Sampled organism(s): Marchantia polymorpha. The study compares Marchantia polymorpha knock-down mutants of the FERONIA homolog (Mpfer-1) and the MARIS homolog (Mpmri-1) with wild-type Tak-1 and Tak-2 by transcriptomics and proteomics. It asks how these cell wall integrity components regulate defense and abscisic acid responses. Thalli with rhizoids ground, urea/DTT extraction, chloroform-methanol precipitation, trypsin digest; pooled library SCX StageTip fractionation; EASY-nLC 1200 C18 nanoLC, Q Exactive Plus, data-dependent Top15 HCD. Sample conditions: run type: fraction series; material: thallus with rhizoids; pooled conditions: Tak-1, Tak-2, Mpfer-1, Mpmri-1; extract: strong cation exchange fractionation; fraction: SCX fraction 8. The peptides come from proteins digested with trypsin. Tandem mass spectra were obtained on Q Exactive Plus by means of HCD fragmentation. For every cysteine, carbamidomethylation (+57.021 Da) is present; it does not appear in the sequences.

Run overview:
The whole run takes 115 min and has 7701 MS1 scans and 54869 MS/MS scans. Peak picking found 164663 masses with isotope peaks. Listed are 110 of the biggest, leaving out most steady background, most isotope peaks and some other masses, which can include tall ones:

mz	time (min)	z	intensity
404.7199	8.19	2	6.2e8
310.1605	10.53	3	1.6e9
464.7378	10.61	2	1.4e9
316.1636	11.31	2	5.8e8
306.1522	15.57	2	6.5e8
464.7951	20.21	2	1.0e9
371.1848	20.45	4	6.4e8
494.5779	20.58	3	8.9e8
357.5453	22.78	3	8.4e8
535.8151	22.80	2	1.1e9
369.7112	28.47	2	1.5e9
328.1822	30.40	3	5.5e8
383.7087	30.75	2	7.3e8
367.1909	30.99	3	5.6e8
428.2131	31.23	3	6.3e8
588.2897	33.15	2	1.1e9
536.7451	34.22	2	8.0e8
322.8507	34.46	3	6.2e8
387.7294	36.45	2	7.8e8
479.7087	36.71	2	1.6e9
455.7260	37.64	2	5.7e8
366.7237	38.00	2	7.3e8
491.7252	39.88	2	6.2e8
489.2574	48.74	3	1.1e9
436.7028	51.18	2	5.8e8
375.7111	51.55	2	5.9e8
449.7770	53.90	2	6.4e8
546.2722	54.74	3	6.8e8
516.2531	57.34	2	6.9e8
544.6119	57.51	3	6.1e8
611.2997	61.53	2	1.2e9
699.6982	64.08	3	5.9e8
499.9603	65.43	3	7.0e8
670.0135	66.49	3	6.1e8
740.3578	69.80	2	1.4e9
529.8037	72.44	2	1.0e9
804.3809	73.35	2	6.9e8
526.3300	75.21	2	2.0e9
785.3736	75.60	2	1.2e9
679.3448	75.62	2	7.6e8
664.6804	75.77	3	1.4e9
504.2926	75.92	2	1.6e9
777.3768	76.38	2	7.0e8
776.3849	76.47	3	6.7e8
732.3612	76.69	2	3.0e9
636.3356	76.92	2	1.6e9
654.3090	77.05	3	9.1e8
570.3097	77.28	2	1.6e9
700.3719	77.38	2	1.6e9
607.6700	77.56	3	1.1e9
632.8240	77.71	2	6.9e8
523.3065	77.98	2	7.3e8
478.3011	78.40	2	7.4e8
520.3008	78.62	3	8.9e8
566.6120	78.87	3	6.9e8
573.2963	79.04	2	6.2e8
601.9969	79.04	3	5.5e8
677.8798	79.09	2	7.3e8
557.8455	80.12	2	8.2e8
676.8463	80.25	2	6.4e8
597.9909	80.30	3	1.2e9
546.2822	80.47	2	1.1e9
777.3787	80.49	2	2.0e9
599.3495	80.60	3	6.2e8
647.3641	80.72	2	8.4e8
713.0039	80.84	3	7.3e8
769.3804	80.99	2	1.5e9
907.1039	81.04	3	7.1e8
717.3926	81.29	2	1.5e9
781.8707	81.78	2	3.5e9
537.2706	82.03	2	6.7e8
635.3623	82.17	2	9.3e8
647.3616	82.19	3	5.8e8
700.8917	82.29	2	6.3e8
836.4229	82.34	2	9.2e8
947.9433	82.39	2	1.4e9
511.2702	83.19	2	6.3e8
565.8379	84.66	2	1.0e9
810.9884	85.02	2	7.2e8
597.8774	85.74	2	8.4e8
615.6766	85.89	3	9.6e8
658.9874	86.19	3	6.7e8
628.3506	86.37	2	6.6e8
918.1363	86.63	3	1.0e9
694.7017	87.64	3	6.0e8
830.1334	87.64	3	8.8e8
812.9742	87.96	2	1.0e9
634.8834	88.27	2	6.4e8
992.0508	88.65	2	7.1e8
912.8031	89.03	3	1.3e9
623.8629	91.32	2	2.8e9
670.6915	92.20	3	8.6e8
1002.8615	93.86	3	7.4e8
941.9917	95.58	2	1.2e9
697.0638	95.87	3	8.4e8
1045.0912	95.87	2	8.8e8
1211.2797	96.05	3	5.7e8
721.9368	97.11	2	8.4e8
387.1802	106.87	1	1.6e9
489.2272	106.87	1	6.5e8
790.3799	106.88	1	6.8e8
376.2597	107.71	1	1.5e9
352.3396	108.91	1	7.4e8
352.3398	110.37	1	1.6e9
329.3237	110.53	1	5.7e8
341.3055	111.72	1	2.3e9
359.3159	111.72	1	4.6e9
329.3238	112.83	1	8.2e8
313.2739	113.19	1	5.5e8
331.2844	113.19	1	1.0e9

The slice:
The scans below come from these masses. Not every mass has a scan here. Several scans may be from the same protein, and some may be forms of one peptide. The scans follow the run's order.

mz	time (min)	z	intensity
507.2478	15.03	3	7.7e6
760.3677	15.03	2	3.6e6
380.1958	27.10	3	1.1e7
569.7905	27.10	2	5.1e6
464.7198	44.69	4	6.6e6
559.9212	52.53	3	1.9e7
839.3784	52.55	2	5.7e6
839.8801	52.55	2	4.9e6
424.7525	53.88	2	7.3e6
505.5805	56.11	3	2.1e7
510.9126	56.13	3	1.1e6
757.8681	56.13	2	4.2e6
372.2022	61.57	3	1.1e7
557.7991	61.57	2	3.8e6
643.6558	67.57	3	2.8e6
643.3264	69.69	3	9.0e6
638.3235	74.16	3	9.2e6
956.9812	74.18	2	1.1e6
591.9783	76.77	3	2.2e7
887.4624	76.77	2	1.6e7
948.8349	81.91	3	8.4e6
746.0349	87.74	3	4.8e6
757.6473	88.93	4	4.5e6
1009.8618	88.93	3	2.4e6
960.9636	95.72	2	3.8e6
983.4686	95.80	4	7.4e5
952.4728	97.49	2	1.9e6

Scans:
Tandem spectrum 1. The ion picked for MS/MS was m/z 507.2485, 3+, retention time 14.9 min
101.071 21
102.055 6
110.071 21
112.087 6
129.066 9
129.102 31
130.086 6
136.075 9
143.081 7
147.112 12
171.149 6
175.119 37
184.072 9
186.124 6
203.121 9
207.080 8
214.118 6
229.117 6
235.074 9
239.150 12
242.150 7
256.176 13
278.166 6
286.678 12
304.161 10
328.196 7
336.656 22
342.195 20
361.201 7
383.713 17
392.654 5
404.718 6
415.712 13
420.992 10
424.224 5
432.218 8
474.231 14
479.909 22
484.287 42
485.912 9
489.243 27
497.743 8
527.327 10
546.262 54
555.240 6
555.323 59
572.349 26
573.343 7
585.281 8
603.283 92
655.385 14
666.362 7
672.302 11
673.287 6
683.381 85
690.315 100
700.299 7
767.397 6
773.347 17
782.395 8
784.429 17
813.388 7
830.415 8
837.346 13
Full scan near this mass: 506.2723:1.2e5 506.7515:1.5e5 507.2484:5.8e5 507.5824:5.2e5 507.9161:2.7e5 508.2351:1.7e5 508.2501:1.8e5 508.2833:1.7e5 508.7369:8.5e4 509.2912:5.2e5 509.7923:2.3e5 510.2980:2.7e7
Peak labels: y1 175.12, y2 304.16, y3 432.22, y4 489.24, y5 546.26, y6 603.28, y7 690.32, y8 837.35, b2 256.18, b4 484.29, b5 555.32, b5²⁺ 278.17, b6 683.38, b6²⁺ 342.20, b7 830.42, b7²⁺ 415.71, y7-H2O 672.30, y7-NH3 673.29, y7-H2O²⁺ 336.66, y8-CH4SO 773.35, b2-NH3 239.15, b6-NH3 666.36, b7-NH3 813.39, a5 527.33, a6 655.39, precursor-CH4SO³⁺ 485.91, M[Oxidation]S-CO internal 207.08, VE internal 229.12, M[Oxidation]S internal 235.07, imm(Q) 101.07, imm(E) 102.06, imm(R-NH3) 112.09
Sequence: VRVEAQM[Oxidation]SGGGQER, 99%
Source protein: cysteine desulfurase (Mp_6g17430, A0AAF6BT14)

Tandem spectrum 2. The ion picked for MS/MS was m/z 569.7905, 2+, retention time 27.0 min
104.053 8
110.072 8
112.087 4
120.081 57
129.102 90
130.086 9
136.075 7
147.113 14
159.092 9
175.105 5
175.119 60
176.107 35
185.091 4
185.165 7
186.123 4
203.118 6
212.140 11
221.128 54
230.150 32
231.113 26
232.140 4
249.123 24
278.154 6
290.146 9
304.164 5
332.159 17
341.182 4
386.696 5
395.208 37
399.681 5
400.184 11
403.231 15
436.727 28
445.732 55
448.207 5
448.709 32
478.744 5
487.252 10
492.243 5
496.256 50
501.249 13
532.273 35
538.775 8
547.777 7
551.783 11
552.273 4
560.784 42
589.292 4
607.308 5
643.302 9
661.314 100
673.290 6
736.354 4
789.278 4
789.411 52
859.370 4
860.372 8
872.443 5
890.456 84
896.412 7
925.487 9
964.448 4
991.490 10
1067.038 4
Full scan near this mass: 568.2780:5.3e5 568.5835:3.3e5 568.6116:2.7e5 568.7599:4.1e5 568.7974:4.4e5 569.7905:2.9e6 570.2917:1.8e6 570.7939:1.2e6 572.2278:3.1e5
Peak labels: y1 175.12, y2 290.15, y3 403.23, y4 532.27, y5 661.31, y6 789.41, y6²⁺ 395.21, y7 890.46, y7²⁺ 445.73, y8²⁺ 496.26, b2 249.12, b5 607.31, b6 736.35, y5-H2O 643.30, y6-NH3²⁺ 386.70, y7-H2O 872.44, y7-H2O²⁺ 436.73, y8-H2O²⁺ 487.25, b2-H2O 231.11, b3-H2O 332.16, b5-H2O 589.29, a2 221.13, precursor-H2O²⁺ 560.78, TK-H2O internal 212.14, TK internal 230.15, imm(R-NH3) 112.09, imm(F) 120.08
Sequence: FTTKEEIDR, 99%
Source protein: cysteine desulfurase (Mp_6g17430, A0AAF6BT14)

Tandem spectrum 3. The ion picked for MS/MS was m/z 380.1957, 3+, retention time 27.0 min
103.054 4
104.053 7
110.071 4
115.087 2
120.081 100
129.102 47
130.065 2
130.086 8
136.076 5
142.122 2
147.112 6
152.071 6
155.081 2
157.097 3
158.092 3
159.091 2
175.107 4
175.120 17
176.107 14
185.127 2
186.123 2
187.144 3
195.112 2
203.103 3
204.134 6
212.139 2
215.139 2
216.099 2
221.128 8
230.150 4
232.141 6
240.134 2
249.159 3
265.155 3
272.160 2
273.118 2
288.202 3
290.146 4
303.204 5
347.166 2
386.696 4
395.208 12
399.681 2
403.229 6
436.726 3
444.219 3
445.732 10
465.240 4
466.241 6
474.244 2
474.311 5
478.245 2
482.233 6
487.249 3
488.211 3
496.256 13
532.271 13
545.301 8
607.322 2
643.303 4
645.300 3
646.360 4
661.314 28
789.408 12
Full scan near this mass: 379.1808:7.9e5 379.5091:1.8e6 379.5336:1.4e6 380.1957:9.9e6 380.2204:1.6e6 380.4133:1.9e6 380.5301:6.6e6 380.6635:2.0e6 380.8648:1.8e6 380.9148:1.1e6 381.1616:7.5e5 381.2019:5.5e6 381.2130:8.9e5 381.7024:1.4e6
Same neutral mass as scan 2, in a different charge state and at about the same time. Shared peaks include scan 2's y2, y3, y4, y5, y6, y6²⁺, y7²⁺ and y8²⁺.
Peak labels: y1 175.12, y2 290.15, y3 403.23, y4 532.27, y5 661.31, y6 789.41, y6²⁺ 395.21, y7²⁺ 445.73, y8²⁺ 496.26, y1-NH3 158.09, y2-NH3 273.12, y5-H2O 643.30, y6-NH3²⁺ 386.70, y7-H2O²⁺ 436.73, y8-H2O²⁺ 487.25, a2 221.13, TT-CO internal 175.11, TT internal 203.10, TK-H2O internal 212.14, TK internal 230.15, imm(F) 120.08
Sequence: FTTKEEIDR, 99%
Source protein: cysteine desulfurase (Mp_6g17430, A0AAF6BT14)

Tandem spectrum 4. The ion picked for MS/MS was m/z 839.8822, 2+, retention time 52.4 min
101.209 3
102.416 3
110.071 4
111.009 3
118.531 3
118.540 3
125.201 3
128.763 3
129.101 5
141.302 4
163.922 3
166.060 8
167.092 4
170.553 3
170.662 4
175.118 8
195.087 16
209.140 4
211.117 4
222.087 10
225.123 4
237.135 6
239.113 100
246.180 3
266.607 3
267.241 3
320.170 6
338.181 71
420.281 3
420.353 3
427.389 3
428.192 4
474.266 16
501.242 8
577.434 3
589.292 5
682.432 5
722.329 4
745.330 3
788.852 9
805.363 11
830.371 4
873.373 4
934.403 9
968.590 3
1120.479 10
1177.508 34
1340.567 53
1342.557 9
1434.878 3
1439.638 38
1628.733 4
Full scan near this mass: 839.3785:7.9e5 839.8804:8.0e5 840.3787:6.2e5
Peak labels: y1 175.12, y4 474.27, y5 589.29, y7 805.36, y8 934.40, y9 1120.48, y10 1177.51, y11 1340.57, y12 1439.64, y13²⁺ 788.85, b2 239.11, b3 338.18, b4 501.24, b3-H2O 320.17, b7-H2O²⁺ 428.19, a2 211.12, precursor-H2O²⁺ 830.37, HV-CO internal 209.14, HV internal 237.14, imm(H) 110.07
Sequence: THVYGWESEDAVER picked at isotope +1, 99%
Source protein: cysteine desulfurase (Mp_6g17430, A0AAF6BT14)

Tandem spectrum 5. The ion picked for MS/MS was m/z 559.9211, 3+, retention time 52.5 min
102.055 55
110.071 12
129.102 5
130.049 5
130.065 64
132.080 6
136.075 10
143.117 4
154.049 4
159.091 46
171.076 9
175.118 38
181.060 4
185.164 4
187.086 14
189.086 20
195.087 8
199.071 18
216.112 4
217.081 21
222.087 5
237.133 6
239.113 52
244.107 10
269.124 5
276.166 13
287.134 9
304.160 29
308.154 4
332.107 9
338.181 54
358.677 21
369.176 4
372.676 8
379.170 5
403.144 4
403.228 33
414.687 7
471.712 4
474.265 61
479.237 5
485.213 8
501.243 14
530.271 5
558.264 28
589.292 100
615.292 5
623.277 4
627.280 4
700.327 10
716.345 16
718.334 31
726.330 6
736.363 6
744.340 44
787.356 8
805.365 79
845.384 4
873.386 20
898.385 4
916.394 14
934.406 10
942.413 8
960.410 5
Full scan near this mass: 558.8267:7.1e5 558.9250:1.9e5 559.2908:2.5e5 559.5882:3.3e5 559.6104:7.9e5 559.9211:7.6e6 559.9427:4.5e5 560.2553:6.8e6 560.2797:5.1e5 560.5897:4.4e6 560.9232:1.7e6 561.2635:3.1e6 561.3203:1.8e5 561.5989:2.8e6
Peak labels: y1 175.12, y2 304.16, y3 403.23, y4 474.27, y5 589.29, y6 718.33, y7 805.37, y8 934.41, b2 239.11, b3 338.18, b4 501.24, b5 558.26, b6 744.34, b6²⁺ 372.68, b7 873.39, b8 960.41, y2-NH3 287.13, y6-H2O 700.33, y7-H2O 787.36, y8-H2O 916.39, b6-H2O 726.33, b8-H2O 942.41, a5 530.27, a6 716.35, a7 845.38, ES-CO internal 189.09, ES-H2O internal 199.07, GW-CO internal 216.11, ES internal 217.08, HV internal 237.13, GW internal 244.11, SED internal 332.11, SEDA internal 403.14, imm(E) 102.06, imm(H) 110.07, imm(Y) 136.08, imm(W) 159.09
Sequence: THVYGWESEDAVER, 99%
Source protein: cysteine desulfurase (Mp_6g17430, A0AAF6BT14)

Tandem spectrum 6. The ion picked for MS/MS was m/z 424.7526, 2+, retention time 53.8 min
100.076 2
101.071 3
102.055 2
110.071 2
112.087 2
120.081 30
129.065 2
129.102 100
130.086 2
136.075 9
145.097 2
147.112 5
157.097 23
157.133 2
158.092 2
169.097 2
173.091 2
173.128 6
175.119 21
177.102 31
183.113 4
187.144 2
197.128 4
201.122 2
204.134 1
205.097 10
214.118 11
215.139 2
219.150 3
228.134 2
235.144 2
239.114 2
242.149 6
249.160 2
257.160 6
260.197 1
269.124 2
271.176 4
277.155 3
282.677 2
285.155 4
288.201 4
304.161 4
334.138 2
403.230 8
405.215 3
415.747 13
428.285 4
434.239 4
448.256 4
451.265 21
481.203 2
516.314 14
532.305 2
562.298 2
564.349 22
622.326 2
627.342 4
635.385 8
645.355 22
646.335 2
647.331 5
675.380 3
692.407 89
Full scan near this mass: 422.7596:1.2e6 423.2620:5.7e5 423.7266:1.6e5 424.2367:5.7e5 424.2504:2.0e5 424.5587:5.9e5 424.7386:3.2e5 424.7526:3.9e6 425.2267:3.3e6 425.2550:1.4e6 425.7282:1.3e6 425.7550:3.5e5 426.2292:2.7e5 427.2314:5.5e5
Peak labels: y1 175.12, y2 288.20, y3 451.27, y4 564.35, y4²⁺ 282.68, y5 635.39, y6 692.41, b2 157.10, b3 214.12, b4 285.16, y1-NH3 158.09, y2-NH3 271.18, y3-NH3 434.24, y6-NH3 675.38, a2 129.10, a4 257.16, precursor-H2O²⁺ 415.75, GA-CO internal 101.07, GA internal 129.07, VGA internal 228.13, GAI internal 242.15, IY-CO internal 249.16, IY internal 277.16, GAIY internal 405.22, imm(R-NH3) 112.09, imm(Y) 136.08
Sequence: GVGAIYLR, 99%
Source protein: cysteine desulfurase (Mp_6g17430, A0AAF6BT14)
Probably mixed in: GFELVER, 2+, precursor 425.23. Ions: b2 205.10, y2 304.16, b3 334.14, y3 403.23, y4 516.31, y5 645.36

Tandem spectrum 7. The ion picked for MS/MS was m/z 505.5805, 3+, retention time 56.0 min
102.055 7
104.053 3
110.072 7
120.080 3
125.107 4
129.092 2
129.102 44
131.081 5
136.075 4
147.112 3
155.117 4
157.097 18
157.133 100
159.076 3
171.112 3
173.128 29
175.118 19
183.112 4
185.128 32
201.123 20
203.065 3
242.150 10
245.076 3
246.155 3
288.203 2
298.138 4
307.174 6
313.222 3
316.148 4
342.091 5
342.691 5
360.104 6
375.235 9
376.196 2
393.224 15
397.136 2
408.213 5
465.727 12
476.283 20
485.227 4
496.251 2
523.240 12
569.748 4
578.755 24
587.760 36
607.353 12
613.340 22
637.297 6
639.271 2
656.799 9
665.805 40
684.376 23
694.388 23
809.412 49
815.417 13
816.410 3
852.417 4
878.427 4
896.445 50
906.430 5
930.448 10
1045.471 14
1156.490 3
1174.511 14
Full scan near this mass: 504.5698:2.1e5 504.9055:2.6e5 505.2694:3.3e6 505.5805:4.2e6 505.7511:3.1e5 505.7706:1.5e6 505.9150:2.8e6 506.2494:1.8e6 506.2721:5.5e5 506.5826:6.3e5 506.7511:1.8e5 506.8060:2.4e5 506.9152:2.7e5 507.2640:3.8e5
Peak labels: y1 175.12, y2 288.20, y3 375.24, y4 476.28, y5 613.34, y5²⁺ 307.17, y6 684.38, y6²⁺ 342.69, y7 815.42, y7²⁺ 408.21, y8 930.45, y8²⁺ 465.73, y9 1045.47, y9²⁺ 523.24, y10 1174.51, y10²⁺ 587.76, y11²⁺ 637.30, y12²⁺ 665.81, b2 185.13, b3 242.15, y10-H2O²⁺ 578.76, y12-H2O²⁺ 656.80, a2 157.13, GV-CO internal 129.10, GV internal 157.10, LG internal 171.11, ED internal 245.08, EDD-H2O internal 342.09, EDD internal 360.10, imm(E) 102.06, imm(M) 104.05, imm(H) 110.07
Sequence: ALGVEDDMAHTSIR, 99%
Source protein: cysteine desulfurase (Mp_6g17430, A0AAF6BT14)
Probably mixed in: LSDSTIFAR, 2+, precursor 505.27. Ions: b2 201.12, y2 246.16, b3 316.15, y3 393.22, y5 607.35, y6 694.39, y7 809.41, y8 896.45

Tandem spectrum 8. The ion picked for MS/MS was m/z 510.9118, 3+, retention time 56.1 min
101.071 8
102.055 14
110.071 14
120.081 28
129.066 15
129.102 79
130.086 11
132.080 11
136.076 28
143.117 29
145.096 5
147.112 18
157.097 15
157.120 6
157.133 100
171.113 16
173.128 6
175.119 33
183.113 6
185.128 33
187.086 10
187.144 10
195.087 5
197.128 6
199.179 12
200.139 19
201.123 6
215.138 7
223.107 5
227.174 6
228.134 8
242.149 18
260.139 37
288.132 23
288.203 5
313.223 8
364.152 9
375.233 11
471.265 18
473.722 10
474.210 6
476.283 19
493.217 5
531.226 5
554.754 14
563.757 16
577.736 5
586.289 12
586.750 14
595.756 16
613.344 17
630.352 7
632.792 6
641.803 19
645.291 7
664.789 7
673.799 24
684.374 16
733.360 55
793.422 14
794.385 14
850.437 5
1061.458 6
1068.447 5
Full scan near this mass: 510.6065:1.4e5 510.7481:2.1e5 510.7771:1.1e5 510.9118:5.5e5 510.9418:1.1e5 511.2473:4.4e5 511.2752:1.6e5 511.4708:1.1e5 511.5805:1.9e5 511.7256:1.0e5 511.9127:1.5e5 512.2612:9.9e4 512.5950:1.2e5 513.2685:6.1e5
Against scan 7, this peptide measures about 15.99 Da heavier. Recurring here: that scan's b2, b3, y1, y2, y3, y4, y5 and y6. Shifted by that mass, divided by the ion's charge: scan 7's y8²⁺ to 473.72, y9 to 1061.46, y10²⁺ to 595.76, y11²⁺ to 645.29, y12²⁺ to 673.80.
Peak labels: y1 175.12, y2 288.20, y3 375.23, y4 476.28, y5 613.34, y6 684.37, y8²⁺ 473.72, y9 1061.46, y10²⁺ 595.76, y11²⁺ 645.29, y12²⁺ 673.80, b2 185.13, b3 242.15, y10-CH4SO²⁺ 563.76, y10-H2O²⁺ 586.75, y12-CH4SO²⁺ 641.80, y12-H2O²⁺ 664.79, a2 157.13, imm(E) 102.06, imm(H) 110.07
Sequence: ALGVEDDM[Oxidation]AHTSIR, 99%
Source protein: cysteine desulfurase (Mp_6g17430, A0AAF6BT14)

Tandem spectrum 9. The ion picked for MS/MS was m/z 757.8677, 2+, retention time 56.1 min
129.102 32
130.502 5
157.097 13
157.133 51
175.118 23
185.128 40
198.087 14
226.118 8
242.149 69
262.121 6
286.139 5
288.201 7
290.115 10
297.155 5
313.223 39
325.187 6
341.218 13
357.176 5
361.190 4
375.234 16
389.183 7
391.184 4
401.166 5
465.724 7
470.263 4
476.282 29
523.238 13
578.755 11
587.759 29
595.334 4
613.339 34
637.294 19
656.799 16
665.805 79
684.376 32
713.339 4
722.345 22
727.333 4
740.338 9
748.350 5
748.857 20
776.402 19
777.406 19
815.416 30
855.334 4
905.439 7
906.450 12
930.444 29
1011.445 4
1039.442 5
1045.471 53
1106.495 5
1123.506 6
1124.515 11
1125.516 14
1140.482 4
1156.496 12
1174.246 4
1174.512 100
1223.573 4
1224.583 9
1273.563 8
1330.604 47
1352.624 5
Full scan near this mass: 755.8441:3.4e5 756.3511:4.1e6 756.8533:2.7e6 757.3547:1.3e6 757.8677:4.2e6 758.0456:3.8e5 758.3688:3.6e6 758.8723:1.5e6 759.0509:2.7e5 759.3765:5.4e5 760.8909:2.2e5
The same neutral mass as scan 7, at another charge and at about the same time. The peaks in common include that scan's y8, y8²⁺, y9, y9²⁺, y10, y10²⁺, y11²⁺ and y12²⁺.
Peak labels: y1 175.12, y2 288.20, y3 375.23, y4 476.28, y5 613.34, y6 684.38, y7 815.42, y8 930.44, y8²⁺ 465.72, y9 1045.47, y9²⁺ 523.24, y10 1174.51, y10²⁺ 587.76, y11²⁺ 637.29, y12 1330.60, y12²⁺ 665.81, y13²⁺ 722.35, b2 185.13, b3 242.15, b4 341.22, b5 470.26, b10 1039.44, y5-H2O 595.33, y10-H2O 1156.50, y10-H2O²⁺ 578.76, y12-H2O²⁺ 656.80, y13-H2O²⁺ 713.34, a2 157.13, a4 313.22, precursor-H2O²⁺ 748.86, GV-CO internal 129.10, GV internal 157.10, GVE internal 286.14, GVED internal 401.17
Sequence: ALGVEDDMAHTSIR, 99%
Source protein: cysteine desulfurase (Mp_6g17430, A0AAF6BT14)

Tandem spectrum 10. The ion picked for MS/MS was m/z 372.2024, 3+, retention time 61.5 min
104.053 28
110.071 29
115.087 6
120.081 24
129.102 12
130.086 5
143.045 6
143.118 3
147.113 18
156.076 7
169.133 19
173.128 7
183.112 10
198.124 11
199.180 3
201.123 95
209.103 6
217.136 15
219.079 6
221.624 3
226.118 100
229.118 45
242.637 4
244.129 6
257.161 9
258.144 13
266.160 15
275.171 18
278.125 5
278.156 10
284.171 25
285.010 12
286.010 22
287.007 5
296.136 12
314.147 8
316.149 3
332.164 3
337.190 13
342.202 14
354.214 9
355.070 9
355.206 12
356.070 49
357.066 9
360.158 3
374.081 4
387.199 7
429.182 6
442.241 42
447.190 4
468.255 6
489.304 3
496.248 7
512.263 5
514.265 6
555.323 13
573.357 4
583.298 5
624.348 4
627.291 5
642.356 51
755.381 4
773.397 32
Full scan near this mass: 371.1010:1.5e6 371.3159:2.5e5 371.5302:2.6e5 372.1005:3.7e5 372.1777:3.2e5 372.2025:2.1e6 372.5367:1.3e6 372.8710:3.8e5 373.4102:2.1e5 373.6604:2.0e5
Peak labels: y1 147.11, y2 284.17, y3 355.21, y4 442.24, y4²⁺ 221.62, y5 555.32, y6 642.36, y7 773.40, y7²⁺ 387.20, b2 229.12, b3 342.20, y1-H2O 129.10, y1-NH3 130.09, y2-H2O 266.16, y6-H2O 624.35, y7-H2O 755.38, a2 201.12, AH internal 209.10, MS internal 219.08, SAH-H2O internal 278.13, SAH internal 296.14, LMS internal 332.16, DLM internal 360.16, DLMS internal 447.19, imm(M) 104.05, imm(H) 110.07
Sequence: IDLMSISAHK, 99%
Source protein: cysteine desulfurase (Mp_6g17430, A0AAF6BT14)

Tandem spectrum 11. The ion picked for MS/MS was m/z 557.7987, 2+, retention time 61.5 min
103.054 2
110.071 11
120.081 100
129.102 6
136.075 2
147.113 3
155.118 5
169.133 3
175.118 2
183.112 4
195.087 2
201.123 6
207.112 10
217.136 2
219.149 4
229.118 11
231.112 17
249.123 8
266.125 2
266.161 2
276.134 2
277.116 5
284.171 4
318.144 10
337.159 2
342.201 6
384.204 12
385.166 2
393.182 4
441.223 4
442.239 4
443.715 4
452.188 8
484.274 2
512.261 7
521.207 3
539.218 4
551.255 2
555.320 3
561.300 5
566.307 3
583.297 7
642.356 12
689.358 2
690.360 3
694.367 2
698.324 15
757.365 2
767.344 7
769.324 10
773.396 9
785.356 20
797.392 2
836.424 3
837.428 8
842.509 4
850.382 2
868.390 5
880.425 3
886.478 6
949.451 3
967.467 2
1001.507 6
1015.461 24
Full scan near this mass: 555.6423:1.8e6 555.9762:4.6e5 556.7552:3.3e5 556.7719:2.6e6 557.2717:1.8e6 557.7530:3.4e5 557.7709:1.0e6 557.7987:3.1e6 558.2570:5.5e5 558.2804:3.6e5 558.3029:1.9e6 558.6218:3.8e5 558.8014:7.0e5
Same neutral mass as scan 10, in a different charge state and at about the same time. Recurring here: scan 10's b2, b3, y1, y2, y4, y5, y6 and y7.
Peak labels: y1 147.11, y2 284.17, y4 442.24, y5 555.32, y6 642.36, y7 773.40, y8 886.48, y9 1001.51, b2 229.12, b3 342.20, y1-H2O 129.10, y2-H2O 266.16, a2 201.12, imm(H) 110.07
Sequence: IDLMSISAHK, 99%
Source protein: cysteine desulfurase (Mp_6g17430, A0AAF6BT14)

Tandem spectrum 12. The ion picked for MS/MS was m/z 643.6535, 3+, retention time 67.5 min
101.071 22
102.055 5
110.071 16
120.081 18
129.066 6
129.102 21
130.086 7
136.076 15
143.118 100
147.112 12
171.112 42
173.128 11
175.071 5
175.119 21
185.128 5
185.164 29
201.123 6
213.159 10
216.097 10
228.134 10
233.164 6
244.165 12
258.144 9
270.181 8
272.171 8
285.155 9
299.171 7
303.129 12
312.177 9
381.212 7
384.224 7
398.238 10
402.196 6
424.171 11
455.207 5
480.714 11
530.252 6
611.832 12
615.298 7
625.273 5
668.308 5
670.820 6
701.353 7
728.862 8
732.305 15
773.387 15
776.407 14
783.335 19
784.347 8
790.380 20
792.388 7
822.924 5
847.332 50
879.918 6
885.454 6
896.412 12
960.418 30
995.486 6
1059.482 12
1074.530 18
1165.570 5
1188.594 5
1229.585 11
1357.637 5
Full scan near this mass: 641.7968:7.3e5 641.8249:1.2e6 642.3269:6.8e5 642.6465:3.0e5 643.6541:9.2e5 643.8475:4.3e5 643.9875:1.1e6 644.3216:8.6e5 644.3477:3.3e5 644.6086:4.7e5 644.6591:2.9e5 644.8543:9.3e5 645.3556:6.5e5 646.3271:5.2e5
Peak labels: y1 175.12, y2 312.18, y6 732.31, y7 847.33, y7²⁺ 424.17, y8 960.42, y8²⁺ 480.71, y9 1059.48, y9²⁺ 530.25, y11 1229.59, y11²⁺ 615.30, y12 1357.64, y13²⁺ 728.86, y16²⁺ 879.92, b2 171.11, b3 258.14, y6-CH4SO 668.31, y7-CH4SO 783.34, y9-CH4SO 995.49, y12-NH3²⁺ 670.82, a2 143.12, IS-CO internal 173.13, SS internal 175.07, LV-CO internal 185.16, IS internal 201.12, LV internal 213.16, SQ internal 216.10, QV internal 228.13, GLV internal 270.18, VQG internal 285.16, QGL internal 299.17, SSQ internal 303.13, VQGL internal 398.24, SSQV internal 402.20, imm(Q) 101.07, imm(E) 102.06, imm(H) 110.07
Sequence: GISSQVQGLVIN[Deamidated]GSM[Oxidation]EHR, 99%
Source protein: cysteine desulfurase (Mp_6g17430, A0AAF6BT14)

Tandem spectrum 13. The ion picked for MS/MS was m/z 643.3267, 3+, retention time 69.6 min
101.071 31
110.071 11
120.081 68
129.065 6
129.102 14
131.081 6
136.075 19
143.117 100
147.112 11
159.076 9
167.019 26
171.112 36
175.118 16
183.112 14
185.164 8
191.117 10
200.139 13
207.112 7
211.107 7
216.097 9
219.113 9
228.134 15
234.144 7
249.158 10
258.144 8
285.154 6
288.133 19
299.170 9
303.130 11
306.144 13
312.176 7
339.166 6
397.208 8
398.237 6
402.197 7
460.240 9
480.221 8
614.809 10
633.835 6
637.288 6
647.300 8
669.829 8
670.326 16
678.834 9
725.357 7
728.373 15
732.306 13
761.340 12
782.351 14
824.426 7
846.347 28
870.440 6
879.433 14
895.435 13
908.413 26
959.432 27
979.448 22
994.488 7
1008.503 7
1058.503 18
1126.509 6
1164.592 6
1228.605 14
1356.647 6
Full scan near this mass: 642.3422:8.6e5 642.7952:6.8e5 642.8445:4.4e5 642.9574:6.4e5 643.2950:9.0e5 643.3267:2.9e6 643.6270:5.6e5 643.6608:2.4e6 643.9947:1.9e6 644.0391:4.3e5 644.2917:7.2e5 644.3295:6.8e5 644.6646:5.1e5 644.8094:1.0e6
Relative to scan 12, the neutral mass is about 0.98 Da lighter. Shared peaks include scan 12's b2, b3, y1, y2 and y6. Moved by the same mass, divided by the ion's charge: that scan's y7 to 846.35, y8 to 959.43, y8²⁺ to 480.22, y9 to 1058.50, y11 to 1228.61.
Peak labels: y1 175.12, y2 312.18, y6 732.31, y7 846.35, y8 959.43, y8²⁺ 480.22, y9 1058.50, y11 1228.61, y11²⁺ 614.81, y12²⁺ 678.83, y13²⁺ 728.37, y16²⁺ 879.43, b2 171.11, b3 258.14, y7-CH4SO 782.35, y8-CH4SO 895.44, y12-H2O²⁺ 669.83, y12-NH3²⁺ 670.33, a2 143.12, QV-CO internal 200.14, SQ internal 216.10, QV internal 228.13, VQG internal 285.15, QGL internal 299.17, SSQ internal 303.13, VQGL internal 398.24, SSQV internal 402.20, imm(Q) 101.07, imm(H) 110.07
Sequence: GISSQVQGLVINGSM[Oxidation]EHR, 99%
Source protein: cysteine desulfurase (Mp_6g17430, A0AAF6BT14)

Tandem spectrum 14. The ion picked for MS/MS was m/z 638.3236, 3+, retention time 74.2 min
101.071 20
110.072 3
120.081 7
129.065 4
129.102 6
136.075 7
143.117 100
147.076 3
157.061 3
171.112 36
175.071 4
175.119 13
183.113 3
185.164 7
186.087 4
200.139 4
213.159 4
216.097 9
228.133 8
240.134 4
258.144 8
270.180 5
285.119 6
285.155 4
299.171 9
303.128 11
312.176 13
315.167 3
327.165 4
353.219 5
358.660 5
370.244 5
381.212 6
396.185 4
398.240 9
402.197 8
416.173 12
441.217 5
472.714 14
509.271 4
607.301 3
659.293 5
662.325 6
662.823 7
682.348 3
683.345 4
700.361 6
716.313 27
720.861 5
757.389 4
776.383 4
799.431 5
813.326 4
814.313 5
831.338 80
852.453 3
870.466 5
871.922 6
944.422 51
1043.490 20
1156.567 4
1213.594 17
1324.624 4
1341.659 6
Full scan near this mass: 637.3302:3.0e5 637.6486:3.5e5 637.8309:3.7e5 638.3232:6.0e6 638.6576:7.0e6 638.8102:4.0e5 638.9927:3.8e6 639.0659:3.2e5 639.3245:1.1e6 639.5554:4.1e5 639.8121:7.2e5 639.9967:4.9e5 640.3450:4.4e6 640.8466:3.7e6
Against scan 12, the neutral mass is about 15.99 Da lighter. Shared peaks include that scan's b2, b3, y1 and y2. Shifted by that mass, divided by the ion's charge: that scan's y6 to 716.31, y7 to 831.34, y7²⁺ to 416.17, y8 to 944.42, y8²⁺ to 472.71.
Peak labels: y1 175.12, y2 312.18, y3 441.22, y5 659.29, y6 716.31, y6²⁺ 358.66, y7 831.34, y7²⁺ 416.17, y8 944.42, y8²⁺ 472.71, y9 1043.49, y10 1156.57, y11 1213.59, y11²⁺ 607.30, y12 1341.66, y13²⁺ 720.86, y16²⁺ 871.92, b2 171.11, b3 258.14, b7 700.36, b8 757.39, b9 870.47, y7-H2O 813.33, y7-NH3 814.31, y12-NH3 1324.62, y12-H2O²⁺ 662.33, y12-NH3²⁺ 662.82, y14-NH3²⁺ 776.38, b3-H2O 240.13, b4-H2O 327.17, b7-H2O 682.35, b9-H2O 852.45, a2 143.12, SS-CO internal 147.08, SS-H2O internal 157.06, SS internal 175.07, LV-CO internal 185.16, QG internal 186.09, QV-CO internal 200.14, LV internal 213.16, SQ internal 216.10, QV internal 228.13, GLV internal 270.18, SSQ-H2O internal 285.12, VQG internal 285.16, QGL internal 299.17, SSQ internal 303.13, SQV internal 315.17, VQGL internal 398.24, SSQV internal 402.20, imm(Q) 101.07, imm(H) 110.07
Sequence: GISSQVQGLVIN[Deamidated]GSMEHR, 99%
Source protein: cysteine desulfurase (Mp_6g17430, A0AAF6BT14)

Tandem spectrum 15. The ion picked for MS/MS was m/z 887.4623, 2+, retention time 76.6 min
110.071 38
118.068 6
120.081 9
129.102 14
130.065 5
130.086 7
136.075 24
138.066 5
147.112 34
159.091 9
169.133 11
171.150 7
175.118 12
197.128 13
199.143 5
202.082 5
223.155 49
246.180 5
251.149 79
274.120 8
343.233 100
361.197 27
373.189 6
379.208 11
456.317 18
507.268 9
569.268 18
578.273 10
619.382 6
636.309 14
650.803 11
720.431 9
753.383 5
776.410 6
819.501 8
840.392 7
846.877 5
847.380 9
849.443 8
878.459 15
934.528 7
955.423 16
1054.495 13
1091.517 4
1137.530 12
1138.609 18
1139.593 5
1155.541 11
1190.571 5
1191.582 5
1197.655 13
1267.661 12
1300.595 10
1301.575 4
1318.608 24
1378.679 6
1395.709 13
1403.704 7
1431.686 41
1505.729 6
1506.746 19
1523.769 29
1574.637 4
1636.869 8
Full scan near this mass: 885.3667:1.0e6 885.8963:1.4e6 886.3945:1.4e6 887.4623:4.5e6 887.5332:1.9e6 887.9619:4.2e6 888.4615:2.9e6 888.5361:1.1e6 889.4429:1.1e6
Peak labels: y1 147.11, y2 246.18, y3 343.23, y4 456.32, y5 619.38, y6 720.43, y7 819.50, y8 934.53, y10 1138.61, y11 1267.66, y12 1395.71, y13 1523.77, y14 1636.87, b2 251.15, b3 379.21, b4 507.27, b5 636.31, b7 840.39, b8 955.42, b9 1054.50, b10 1155.54, b10²⁺ 578.27, b11 1318.61, b12 1431.69, y1-H2O 129.10, y1-NH3 130.09, y12-NH3 1378.68, y13-NH3 1506.75, y13-H2O²⁺ 753.38, b3-H2O 361.20, b10-H2O 1137.53, b10-H2O²⁺ 569.27, b11-H2O 1300.60, b11-NH3 1301.58, b11-H2O²⁺ 650.80, a2 223.16, precursor-H2O²⁺ 878.46, PV-CO internal 169.13, PV internal 197.13, imm(H) 110.07, imm(F) 120.08, imm(Y) 136.08
Sequence: HLQQEGFDVTYLPVK, 99%
Source protein: cysteine desulfurase (Mp_6g17430, A0AAF6BT14)

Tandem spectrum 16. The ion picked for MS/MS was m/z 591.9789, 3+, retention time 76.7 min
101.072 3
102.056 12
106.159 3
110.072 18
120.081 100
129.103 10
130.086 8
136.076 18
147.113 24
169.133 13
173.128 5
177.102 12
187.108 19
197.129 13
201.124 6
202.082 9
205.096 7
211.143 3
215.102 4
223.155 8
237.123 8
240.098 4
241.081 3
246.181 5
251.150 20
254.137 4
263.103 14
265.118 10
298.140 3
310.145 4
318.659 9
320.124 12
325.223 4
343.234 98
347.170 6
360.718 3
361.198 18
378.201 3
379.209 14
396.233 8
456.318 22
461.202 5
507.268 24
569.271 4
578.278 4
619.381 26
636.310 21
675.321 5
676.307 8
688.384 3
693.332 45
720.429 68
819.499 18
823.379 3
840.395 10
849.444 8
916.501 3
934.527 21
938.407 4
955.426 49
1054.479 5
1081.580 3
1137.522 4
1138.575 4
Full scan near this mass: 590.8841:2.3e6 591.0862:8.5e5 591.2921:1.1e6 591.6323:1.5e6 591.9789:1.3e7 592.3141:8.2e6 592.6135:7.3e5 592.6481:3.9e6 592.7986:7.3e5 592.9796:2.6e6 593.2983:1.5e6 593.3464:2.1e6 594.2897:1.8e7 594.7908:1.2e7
Same neutral mass as scan 15, in a different charge state and at about the same time. The peaks in common include that scan's y1, y2, y3, y4, y5, y6, y7 and y8.
Peak labels: y1 147.11, y2 246.18, y3 343.23, y4 456.32, y5 619.38, y6 720.43, y6²⁺ 360.72, y7 819.50, y8 934.53, b2 251.15, b3 379.21, b4 507.27, b4²⁺ 254.14, b5 636.31, b5²⁺ 318.66, b6 693.33, b6²⁺ 347.17, b7 840.40, b8 955.43, b10²⁺ 578.28, y1-H2O 129.10, y1-NH3 130.09, y3-H2O 325.22, b3-H2O 361.20, b5-NH3²⁺ 310.15, b6-H2O 675.32, b6-NH3 676.31, b7-NH3 823.38, b8-NH3 938.41, b10-H2O²⁺ 569.27, a2 223.16, PV-CO internal 169.13, VT-CO internal 173.13, GF-CO internal 177.10, DV-CO internal 187.11, PV internal 197.13, VT internal 201.12, GF internal 205.10, LP internal 211.14, DV internal 215.10, TY-CO internal 237.12, FD internal 263.10, TY internal 265.12, GFD internal 320.12, TYL internal 378.20, imm(Q) 101.07, imm(E) 102.06, imm(H) 110.07, imm(F) 120.08, imm(Y) 136.08
Sequence: HLQQEGFDVTYLPVK, 99%
Source protein: cysteine desulfurase (Mp_6g17430, A0AAF6BT14)

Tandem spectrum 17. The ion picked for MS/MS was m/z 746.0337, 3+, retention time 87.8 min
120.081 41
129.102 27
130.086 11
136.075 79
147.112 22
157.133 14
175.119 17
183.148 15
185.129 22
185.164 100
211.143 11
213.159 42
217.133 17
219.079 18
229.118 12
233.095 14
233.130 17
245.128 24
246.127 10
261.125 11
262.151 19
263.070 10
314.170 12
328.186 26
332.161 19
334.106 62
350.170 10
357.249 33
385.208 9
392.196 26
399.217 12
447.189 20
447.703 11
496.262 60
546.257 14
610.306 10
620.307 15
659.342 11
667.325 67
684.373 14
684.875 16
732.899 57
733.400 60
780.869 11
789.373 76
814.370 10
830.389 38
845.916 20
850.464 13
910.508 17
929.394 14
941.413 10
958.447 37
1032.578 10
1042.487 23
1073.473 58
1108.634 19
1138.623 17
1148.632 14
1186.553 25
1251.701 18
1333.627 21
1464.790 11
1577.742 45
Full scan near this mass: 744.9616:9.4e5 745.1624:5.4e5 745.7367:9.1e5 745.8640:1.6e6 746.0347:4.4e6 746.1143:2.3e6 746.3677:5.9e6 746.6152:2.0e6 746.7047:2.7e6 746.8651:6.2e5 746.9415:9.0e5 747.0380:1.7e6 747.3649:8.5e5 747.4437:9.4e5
Peak labels: y1 175.12, y2 262.15, y4 496.26, y5 610.31, y6 667.33, y7 830.39, y8 958.45, y9 1073.47, y10 1186.55, y11 1333.63, y13 1577.74, y13²⁺ 789.37, y14²⁺ 845.92, b2 213.16, b3 328.19, b5 546.26, b6 659.34, y8-NH3 941.41, y13-NH3²⁺ 780.87, a2 185.16, LP-CO internal 183.15, LP internal 211.14, PF-CO internal 217.13, AM[Oxidation] internal 219.08, LD internal 229.12, M[Oxidation]L-CO internal 233.13, PF internal 245.13, M[Oxidation]L internal 261.13, AM[Oxidation]L internal 332.16, DAM[Oxidation] internal 334.11, PFF internal 392.20, LDAM[Oxidation] internal 447.19, PFFID internal 620.31, imm(F) 120.08, imm(Y) 136.08
Sequence: VLDAM[Oxidation]LPFFIDQYGNPHSR, 99%
Source protein: cysteine desulfurase (Mp_6g17430, A0AAF6BT14)

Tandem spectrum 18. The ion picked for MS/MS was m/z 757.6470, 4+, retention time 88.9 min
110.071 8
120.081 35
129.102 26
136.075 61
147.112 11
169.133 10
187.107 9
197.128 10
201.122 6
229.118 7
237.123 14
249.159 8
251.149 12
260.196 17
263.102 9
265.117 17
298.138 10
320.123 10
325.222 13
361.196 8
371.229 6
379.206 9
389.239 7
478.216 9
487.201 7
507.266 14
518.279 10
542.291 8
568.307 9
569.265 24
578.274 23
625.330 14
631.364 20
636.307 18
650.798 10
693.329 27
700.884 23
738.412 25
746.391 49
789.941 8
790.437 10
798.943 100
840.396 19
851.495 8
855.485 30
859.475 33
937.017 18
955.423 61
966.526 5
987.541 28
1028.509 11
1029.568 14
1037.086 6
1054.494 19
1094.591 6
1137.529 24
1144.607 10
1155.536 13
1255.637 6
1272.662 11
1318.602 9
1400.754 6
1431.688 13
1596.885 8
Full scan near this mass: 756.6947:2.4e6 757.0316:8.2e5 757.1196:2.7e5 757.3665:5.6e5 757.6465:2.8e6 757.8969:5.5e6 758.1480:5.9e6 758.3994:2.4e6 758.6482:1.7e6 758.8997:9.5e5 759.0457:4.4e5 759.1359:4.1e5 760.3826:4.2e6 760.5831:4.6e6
Compared with scan 16, this peptide measures about 1253.64 Da heavier. Recurring here: scan 16's b3, b4, b5, b6, b7, b8, b10²⁺ and y1. Shifted by that mass, divided by the ion's charge: that scan's y3 to 1596.89 (y14 here), y6²⁺ to 987.54 (y17²⁺ here).
Peak labels: y1 147.11, y2 260.20, y3 389.24, y4 518.28, y5 631.36, y6 746.39, y7 859.48, y10 1144.61, y11 1272.66, y12 1400.75, y12²⁺ 700.88, y14 1596.89, y14²⁺ 798.94, y15²⁺ 855.49, y16²⁺ 937.02, y17²⁺ 987.54, y19²⁺ 1094.59, b2 251.15, b3 379.21, b4 507.27, b5 636.31, b6 693.33, b7 840.40, b8 955.42, b8²⁺ 478.22, b9 1054.49, b10 1155.54, b10²⁺ 578.27, b11 1318.60, b12 1431.69, b18²⁺ 1028.51, b22²⁺ 1255.64, y1-H2O 129.10, y3-H2O 371.23, y14-H2O²⁺ 789.94, y14-NH3²⁺ 790.44, b3-H2O 361.20, b10-H2O 1137.53, b10-H2O²⁺ 569.27, b11-H2O²⁺ 650.80, PV-CO internal 169.13, PV internal 197.13, VT internal 201.12, ID internal 229.12, TY-CO internal 237.12, FD internal 263.10, TY internal 265.12, GFD internal 320.12, PVK internal 325.22, DLEE internal 487.20, PVKQD internal 568.31, PVKQDG internal 625.33, imm(H) 110.07, imm(F) 120.08, imm(Y) 136.08
Sequence: HLQQEGFDVTYLPVKQDGLIDLEELK, 99%
Source protein: cysteine desulfurase (Mp_6g17430, A0AAF6BT14)

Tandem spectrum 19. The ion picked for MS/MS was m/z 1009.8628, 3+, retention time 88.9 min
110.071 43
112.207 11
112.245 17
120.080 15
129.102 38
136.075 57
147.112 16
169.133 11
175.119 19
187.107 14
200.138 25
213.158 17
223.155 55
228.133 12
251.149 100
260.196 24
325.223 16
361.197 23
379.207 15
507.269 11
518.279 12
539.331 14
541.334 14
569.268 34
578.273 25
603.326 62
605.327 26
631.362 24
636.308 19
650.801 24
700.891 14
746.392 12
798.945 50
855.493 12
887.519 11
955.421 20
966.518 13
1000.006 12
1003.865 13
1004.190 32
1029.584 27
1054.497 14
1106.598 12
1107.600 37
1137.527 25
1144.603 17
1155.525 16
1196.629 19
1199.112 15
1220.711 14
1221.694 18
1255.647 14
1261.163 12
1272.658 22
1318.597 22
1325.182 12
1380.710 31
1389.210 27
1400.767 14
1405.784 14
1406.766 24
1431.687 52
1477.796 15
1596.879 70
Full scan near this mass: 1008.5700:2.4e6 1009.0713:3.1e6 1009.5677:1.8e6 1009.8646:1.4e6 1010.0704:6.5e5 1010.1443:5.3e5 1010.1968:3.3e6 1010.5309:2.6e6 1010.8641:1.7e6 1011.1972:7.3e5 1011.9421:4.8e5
The same neutral mass as scan 18, at another charge and at about the same time. Shared peaks include that scan's y6, y10, y11, y12, y12²⁺, y14, y14²⁺ and y15²⁺.
Peak labels: y1 147.11, y2 260.20, y4 518.28, y5 631.36, y6 746.39, y9 1029.58, y10 1144.60, y11 1272.66, y12 1400.77, y12²⁺ 700.89, y14 1596.88, y14²⁺ 798.95, y15²⁺ 855.49, y21²⁺ 1196.63, y22²⁺ 1261.16, y23²⁺ 1325.18, y24²⁺ 1389.21, b2 251.15, b3 379.21, b4 507.27, b5 636.31, b8 955.42, b9 1054.50, b10 1155.53, b10²⁺ 578.27, b11 1318.60, b12 1431.69, b17²⁺ 1000.01, b21²⁺ 1199.11, b22²⁺ 1255.65, y1-H2O 129.10, y24-NH3²⁺ 1380.71, b3-H2O 361.20, b10-H2O 1137.53, b10-H2O²⁺ 569.27, b11-H2O²⁺ 650.80, a2 223.16, precursor-H2O³⁺ 1003.87, precursor-NH3³⁺ 1004.19, PVK internal 325.22, imm(H) 110.07, imm(F) 120.08, imm(Y) 136.08
Sequence: HLQQEGFDVTYLPVKQDGLIDLEELK, 99%
Source protein: cysteine desulfurase (Mp_6g17430, A0AAF6BT14)

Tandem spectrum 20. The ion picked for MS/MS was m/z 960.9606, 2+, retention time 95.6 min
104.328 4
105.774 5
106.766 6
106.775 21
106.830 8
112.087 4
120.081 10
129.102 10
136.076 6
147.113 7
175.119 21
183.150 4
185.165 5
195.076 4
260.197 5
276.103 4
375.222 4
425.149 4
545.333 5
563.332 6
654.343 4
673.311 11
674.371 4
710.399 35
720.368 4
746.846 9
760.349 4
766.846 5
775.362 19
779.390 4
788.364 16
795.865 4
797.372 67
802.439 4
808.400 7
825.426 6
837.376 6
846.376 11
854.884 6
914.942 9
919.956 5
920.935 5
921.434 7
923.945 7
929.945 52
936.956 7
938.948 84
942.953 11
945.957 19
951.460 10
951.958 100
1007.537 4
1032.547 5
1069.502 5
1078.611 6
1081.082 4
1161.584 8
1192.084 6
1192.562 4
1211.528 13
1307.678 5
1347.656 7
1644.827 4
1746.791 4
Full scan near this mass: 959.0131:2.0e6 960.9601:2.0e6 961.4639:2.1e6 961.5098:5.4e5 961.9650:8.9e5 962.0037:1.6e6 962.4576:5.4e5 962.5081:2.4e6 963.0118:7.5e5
Peak labels: y1 147.11, y2 260.20, y3 375.22, y5 545.33, y6 674.37, y7 802.44, y9 1032.55, y10 1161.58, y11 1347.66, y13²⁺ 779.39, y14 1644.83, b2 276.10, y1-H2O 129.10, precursor-H2O²⁺ 951.46, precursor-NH3²⁺ 951.96
Sequence: QM[Oxidation]SPLWEMVQEGIDLK picked at isotope +1, 70%; else Q[Deamidated]M[Oxidation]SPLWEMVQEGIDLK, 5%
The extra dalton could be deamidation or an isotope peak.
Source protein: cysteine desulfurase (Mp_6g17430, A0AAF6BT14), if the peptide is right

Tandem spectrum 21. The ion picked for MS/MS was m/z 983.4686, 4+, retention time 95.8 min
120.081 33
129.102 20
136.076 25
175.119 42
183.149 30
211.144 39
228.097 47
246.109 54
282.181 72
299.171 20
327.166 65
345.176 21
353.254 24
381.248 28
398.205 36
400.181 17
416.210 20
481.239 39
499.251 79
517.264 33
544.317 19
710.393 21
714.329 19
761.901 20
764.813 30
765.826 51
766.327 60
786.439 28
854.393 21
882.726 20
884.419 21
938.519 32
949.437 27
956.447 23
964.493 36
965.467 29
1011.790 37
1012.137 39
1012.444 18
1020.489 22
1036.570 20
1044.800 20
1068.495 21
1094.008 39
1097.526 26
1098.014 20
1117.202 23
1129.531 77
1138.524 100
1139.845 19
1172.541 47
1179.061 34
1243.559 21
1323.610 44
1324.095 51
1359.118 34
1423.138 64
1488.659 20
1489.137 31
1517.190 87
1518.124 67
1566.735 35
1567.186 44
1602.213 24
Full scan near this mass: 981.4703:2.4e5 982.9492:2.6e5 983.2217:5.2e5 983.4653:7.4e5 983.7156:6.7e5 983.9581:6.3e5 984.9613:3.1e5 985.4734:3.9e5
Peak labels: y1 175.12, y4 544.32, y6 786.44, y8 1036.57, y12²⁺ 761.90, y15²⁺ 956.45, y16²⁺ 1020.49, y17²⁺ 1094.01, y18²⁺ 1129.53, y19²⁺ 1179.06, y21²⁺ 1323.61, y21³⁺ 882.73, y22²⁺ 1359.12, y24²⁺ 1423.14, y25²⁺ 1488.66, y26²⁺ 1517.19, y26³⁺ 1011.79, y27²⁺ 1566.74, y27³⁺ 1044.80, y28²⁺ 1602.21, y28³⁺ 1068.50, y30³⁺ 1138.52, b3 246.11, b4 345.18, b5 416.21, b6 517.26, y18-CH4SO²⁺ 1097.53, b3-H2O 228.10, b4-H2O 327.17, b5-H2O 398.21, b6-H2O 499.25, PL-CO internal 183.15, PL internal 211.14, PLA internal 282.18, PLAV internal 381.25
Sequence: SGTVATPLAVGMGAACEVAM[Oxidation]QEMENDEKHILELQQR picked at isotope +1, 95%
Source protein: cysteine desulfurase (Mp_6g17430, A0AAF6BT14)

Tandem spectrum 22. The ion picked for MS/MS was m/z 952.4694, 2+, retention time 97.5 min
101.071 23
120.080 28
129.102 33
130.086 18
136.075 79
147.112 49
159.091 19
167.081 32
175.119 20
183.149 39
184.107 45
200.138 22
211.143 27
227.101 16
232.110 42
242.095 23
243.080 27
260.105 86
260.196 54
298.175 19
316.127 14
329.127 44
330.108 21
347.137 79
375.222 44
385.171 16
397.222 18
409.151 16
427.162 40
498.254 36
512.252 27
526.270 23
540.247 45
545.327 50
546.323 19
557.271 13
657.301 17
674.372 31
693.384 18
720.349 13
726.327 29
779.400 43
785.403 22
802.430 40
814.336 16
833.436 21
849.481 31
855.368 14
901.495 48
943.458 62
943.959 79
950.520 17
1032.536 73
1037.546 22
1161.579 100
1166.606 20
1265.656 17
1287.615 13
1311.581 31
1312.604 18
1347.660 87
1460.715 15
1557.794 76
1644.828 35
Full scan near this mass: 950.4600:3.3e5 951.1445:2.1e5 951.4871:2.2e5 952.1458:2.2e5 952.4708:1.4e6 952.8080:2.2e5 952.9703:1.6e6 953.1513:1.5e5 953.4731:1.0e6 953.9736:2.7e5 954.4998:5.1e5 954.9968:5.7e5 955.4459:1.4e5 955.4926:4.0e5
Peak labels: y1 147.11, y2 260.20, y3 375.22, y5 545.33, y6 674.37, y7 802.43, y8 901.50, y9 1032.54, y10 1161.58, y11 1347.66, y13 1557.79, y13²⁺ 779.40, y14 1644.83, b2 260.11, b3 347.14, b5 557.27, y1-H2O 129.10, y1-NH3 130.09, y7-NH3 785.40, b2-H2O 242.10, b2-NH3 243.08, b3-H2O 329.13, b3-NH3 330.11, b4-NH3 427.16, b5-NH3 540.25, b6-NH3 726.33, b7-NH3 855.37, a1 101.07, a2 232.11, precursor-H2O²⁺ 943.46, precursor-NH3²⁺ 943.96, PL-CO internal 183.15, PL internal 211.14, SPL internal 298.18, WE internal 316.13, PLW internal 397.22, PLWEM internal 657.30, imm(W) 159.09
Sequence: QMSPLWEMVQEGIDLK, 99%
Source protein: cysteine desulfurase (Mp_6g17430, A0AAF6BT14)

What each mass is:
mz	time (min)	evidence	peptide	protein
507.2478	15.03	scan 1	VRVEAQM[Oxidation]SGGGQER	cysteine desulfurase (A0AAF6BT14)
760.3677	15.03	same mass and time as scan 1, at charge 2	VRVEAQM[Oxidation]SGGGQER	cysteine desulfurase (A0AAF6BT14)
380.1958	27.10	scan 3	FTTKEEIDR	cysteine desulfurase (A0AAF6BT14)
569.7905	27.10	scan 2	FTTKEEIDR	cysteine desulfurase (A0AAF6BT14)
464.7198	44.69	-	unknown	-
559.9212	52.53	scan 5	THVYGWESEDAVER	cysteine desulfurase (A0AAF6BT14)
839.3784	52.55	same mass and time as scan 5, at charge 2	THVYGWESEDAVER	cysteine desulfurase (A0AAF6BT14)
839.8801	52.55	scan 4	THVYGWESEDAVER picked at isotope +1	cysteine desulfurase (A0AAF6BT14)
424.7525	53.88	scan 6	GVGAIYLR	cysteine desulfurase (A0AAF6BT14)
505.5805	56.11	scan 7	ALGVEDDMAHTSIR	cysteine desulfurase (A0AAF6BT14)
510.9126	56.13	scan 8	ALGVEDDM[Oxidation]AHTSIR	cysteine desulfurase (A0AAF6BT14)
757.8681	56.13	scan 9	ALGVEDDMAHTSIR	cysteine desulfurase (A0AAF6BT14)
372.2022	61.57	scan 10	IDLMSISAHK	cysteine desulfurase (A0AAF6BT14)
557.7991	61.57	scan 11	IDLMSISAHK	cysteine desulfurase (A0AAF6BT14)
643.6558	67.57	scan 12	GISSQVQGLVIN[Deamidated]GSM[Oxidation]EHR	cysteine desulfurase (A0AAF6BT14)
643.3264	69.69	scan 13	GISSQVQGLVINGSM[Oxidation]EHR	cysteine desulfurase (A0AAF6BT14)
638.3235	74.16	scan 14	GISSQVQGLVIN[Deamidated]GSMEHR	cysteine desulfurase (A0AAF6BT14)
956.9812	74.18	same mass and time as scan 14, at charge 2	GISSQVQGLVIN[Deamidated]GSMEHR	cysteine desulfurase (A0AAF6BT14)
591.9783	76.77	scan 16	HLQQEGFDVTYLPVK	cysteine desulfurase (A0AAF6BT14)
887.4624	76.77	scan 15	HLQQEGFDVTYLPVK	cysteine desulfurase (A0AAF6BT14)
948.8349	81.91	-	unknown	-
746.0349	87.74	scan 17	VLDAM[Oxidation]LPFFIDQYGNPHSR	cysteine desulfurase (A0AAF6BT14)
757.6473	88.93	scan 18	HLQQEGFDVTYLPVKQDGLIDLEELK	cysteine desulfurase (A0AAF6BT14)
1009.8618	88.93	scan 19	HLQQEGFDVTYLPVKQDGLIDLEELK	cysteine desulfurase (A0AAF6BT14)
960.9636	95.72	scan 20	QM[Oxidation]SPLWEMVQEGIDLK picked at isotope +1 (uncertain)	cysteine desulfurase (A0AAF6BT14), if the peptide is right
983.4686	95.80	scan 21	SGTVATPLAVGMGAACEVAM[Oxidation]QEMENDEKHILELQQR picked at isotope +1	cysteine desulfurase (A0AAF6BT14)
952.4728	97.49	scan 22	QMSPLWEMVQEGIDLK	cysteine desulfurase (A0AAF6BT14)

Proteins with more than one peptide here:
- Scans 1, 2, 3, 4, 5, 6, 7, 8, 9, 10, 11, 12, 13, 14, 15, 16, 17, 18, 19, 21 and 22: 12 peptides of cysteine desulfurase (Mp_6g17430, A0AAF6BT14). These scans cover residues 26-58, 118-143, 202-211, 217-224, 229-242, 246-281, 285-302, 347-360, 366-374 and 388-403 of its 410 residues. Scan 20 may belong here too.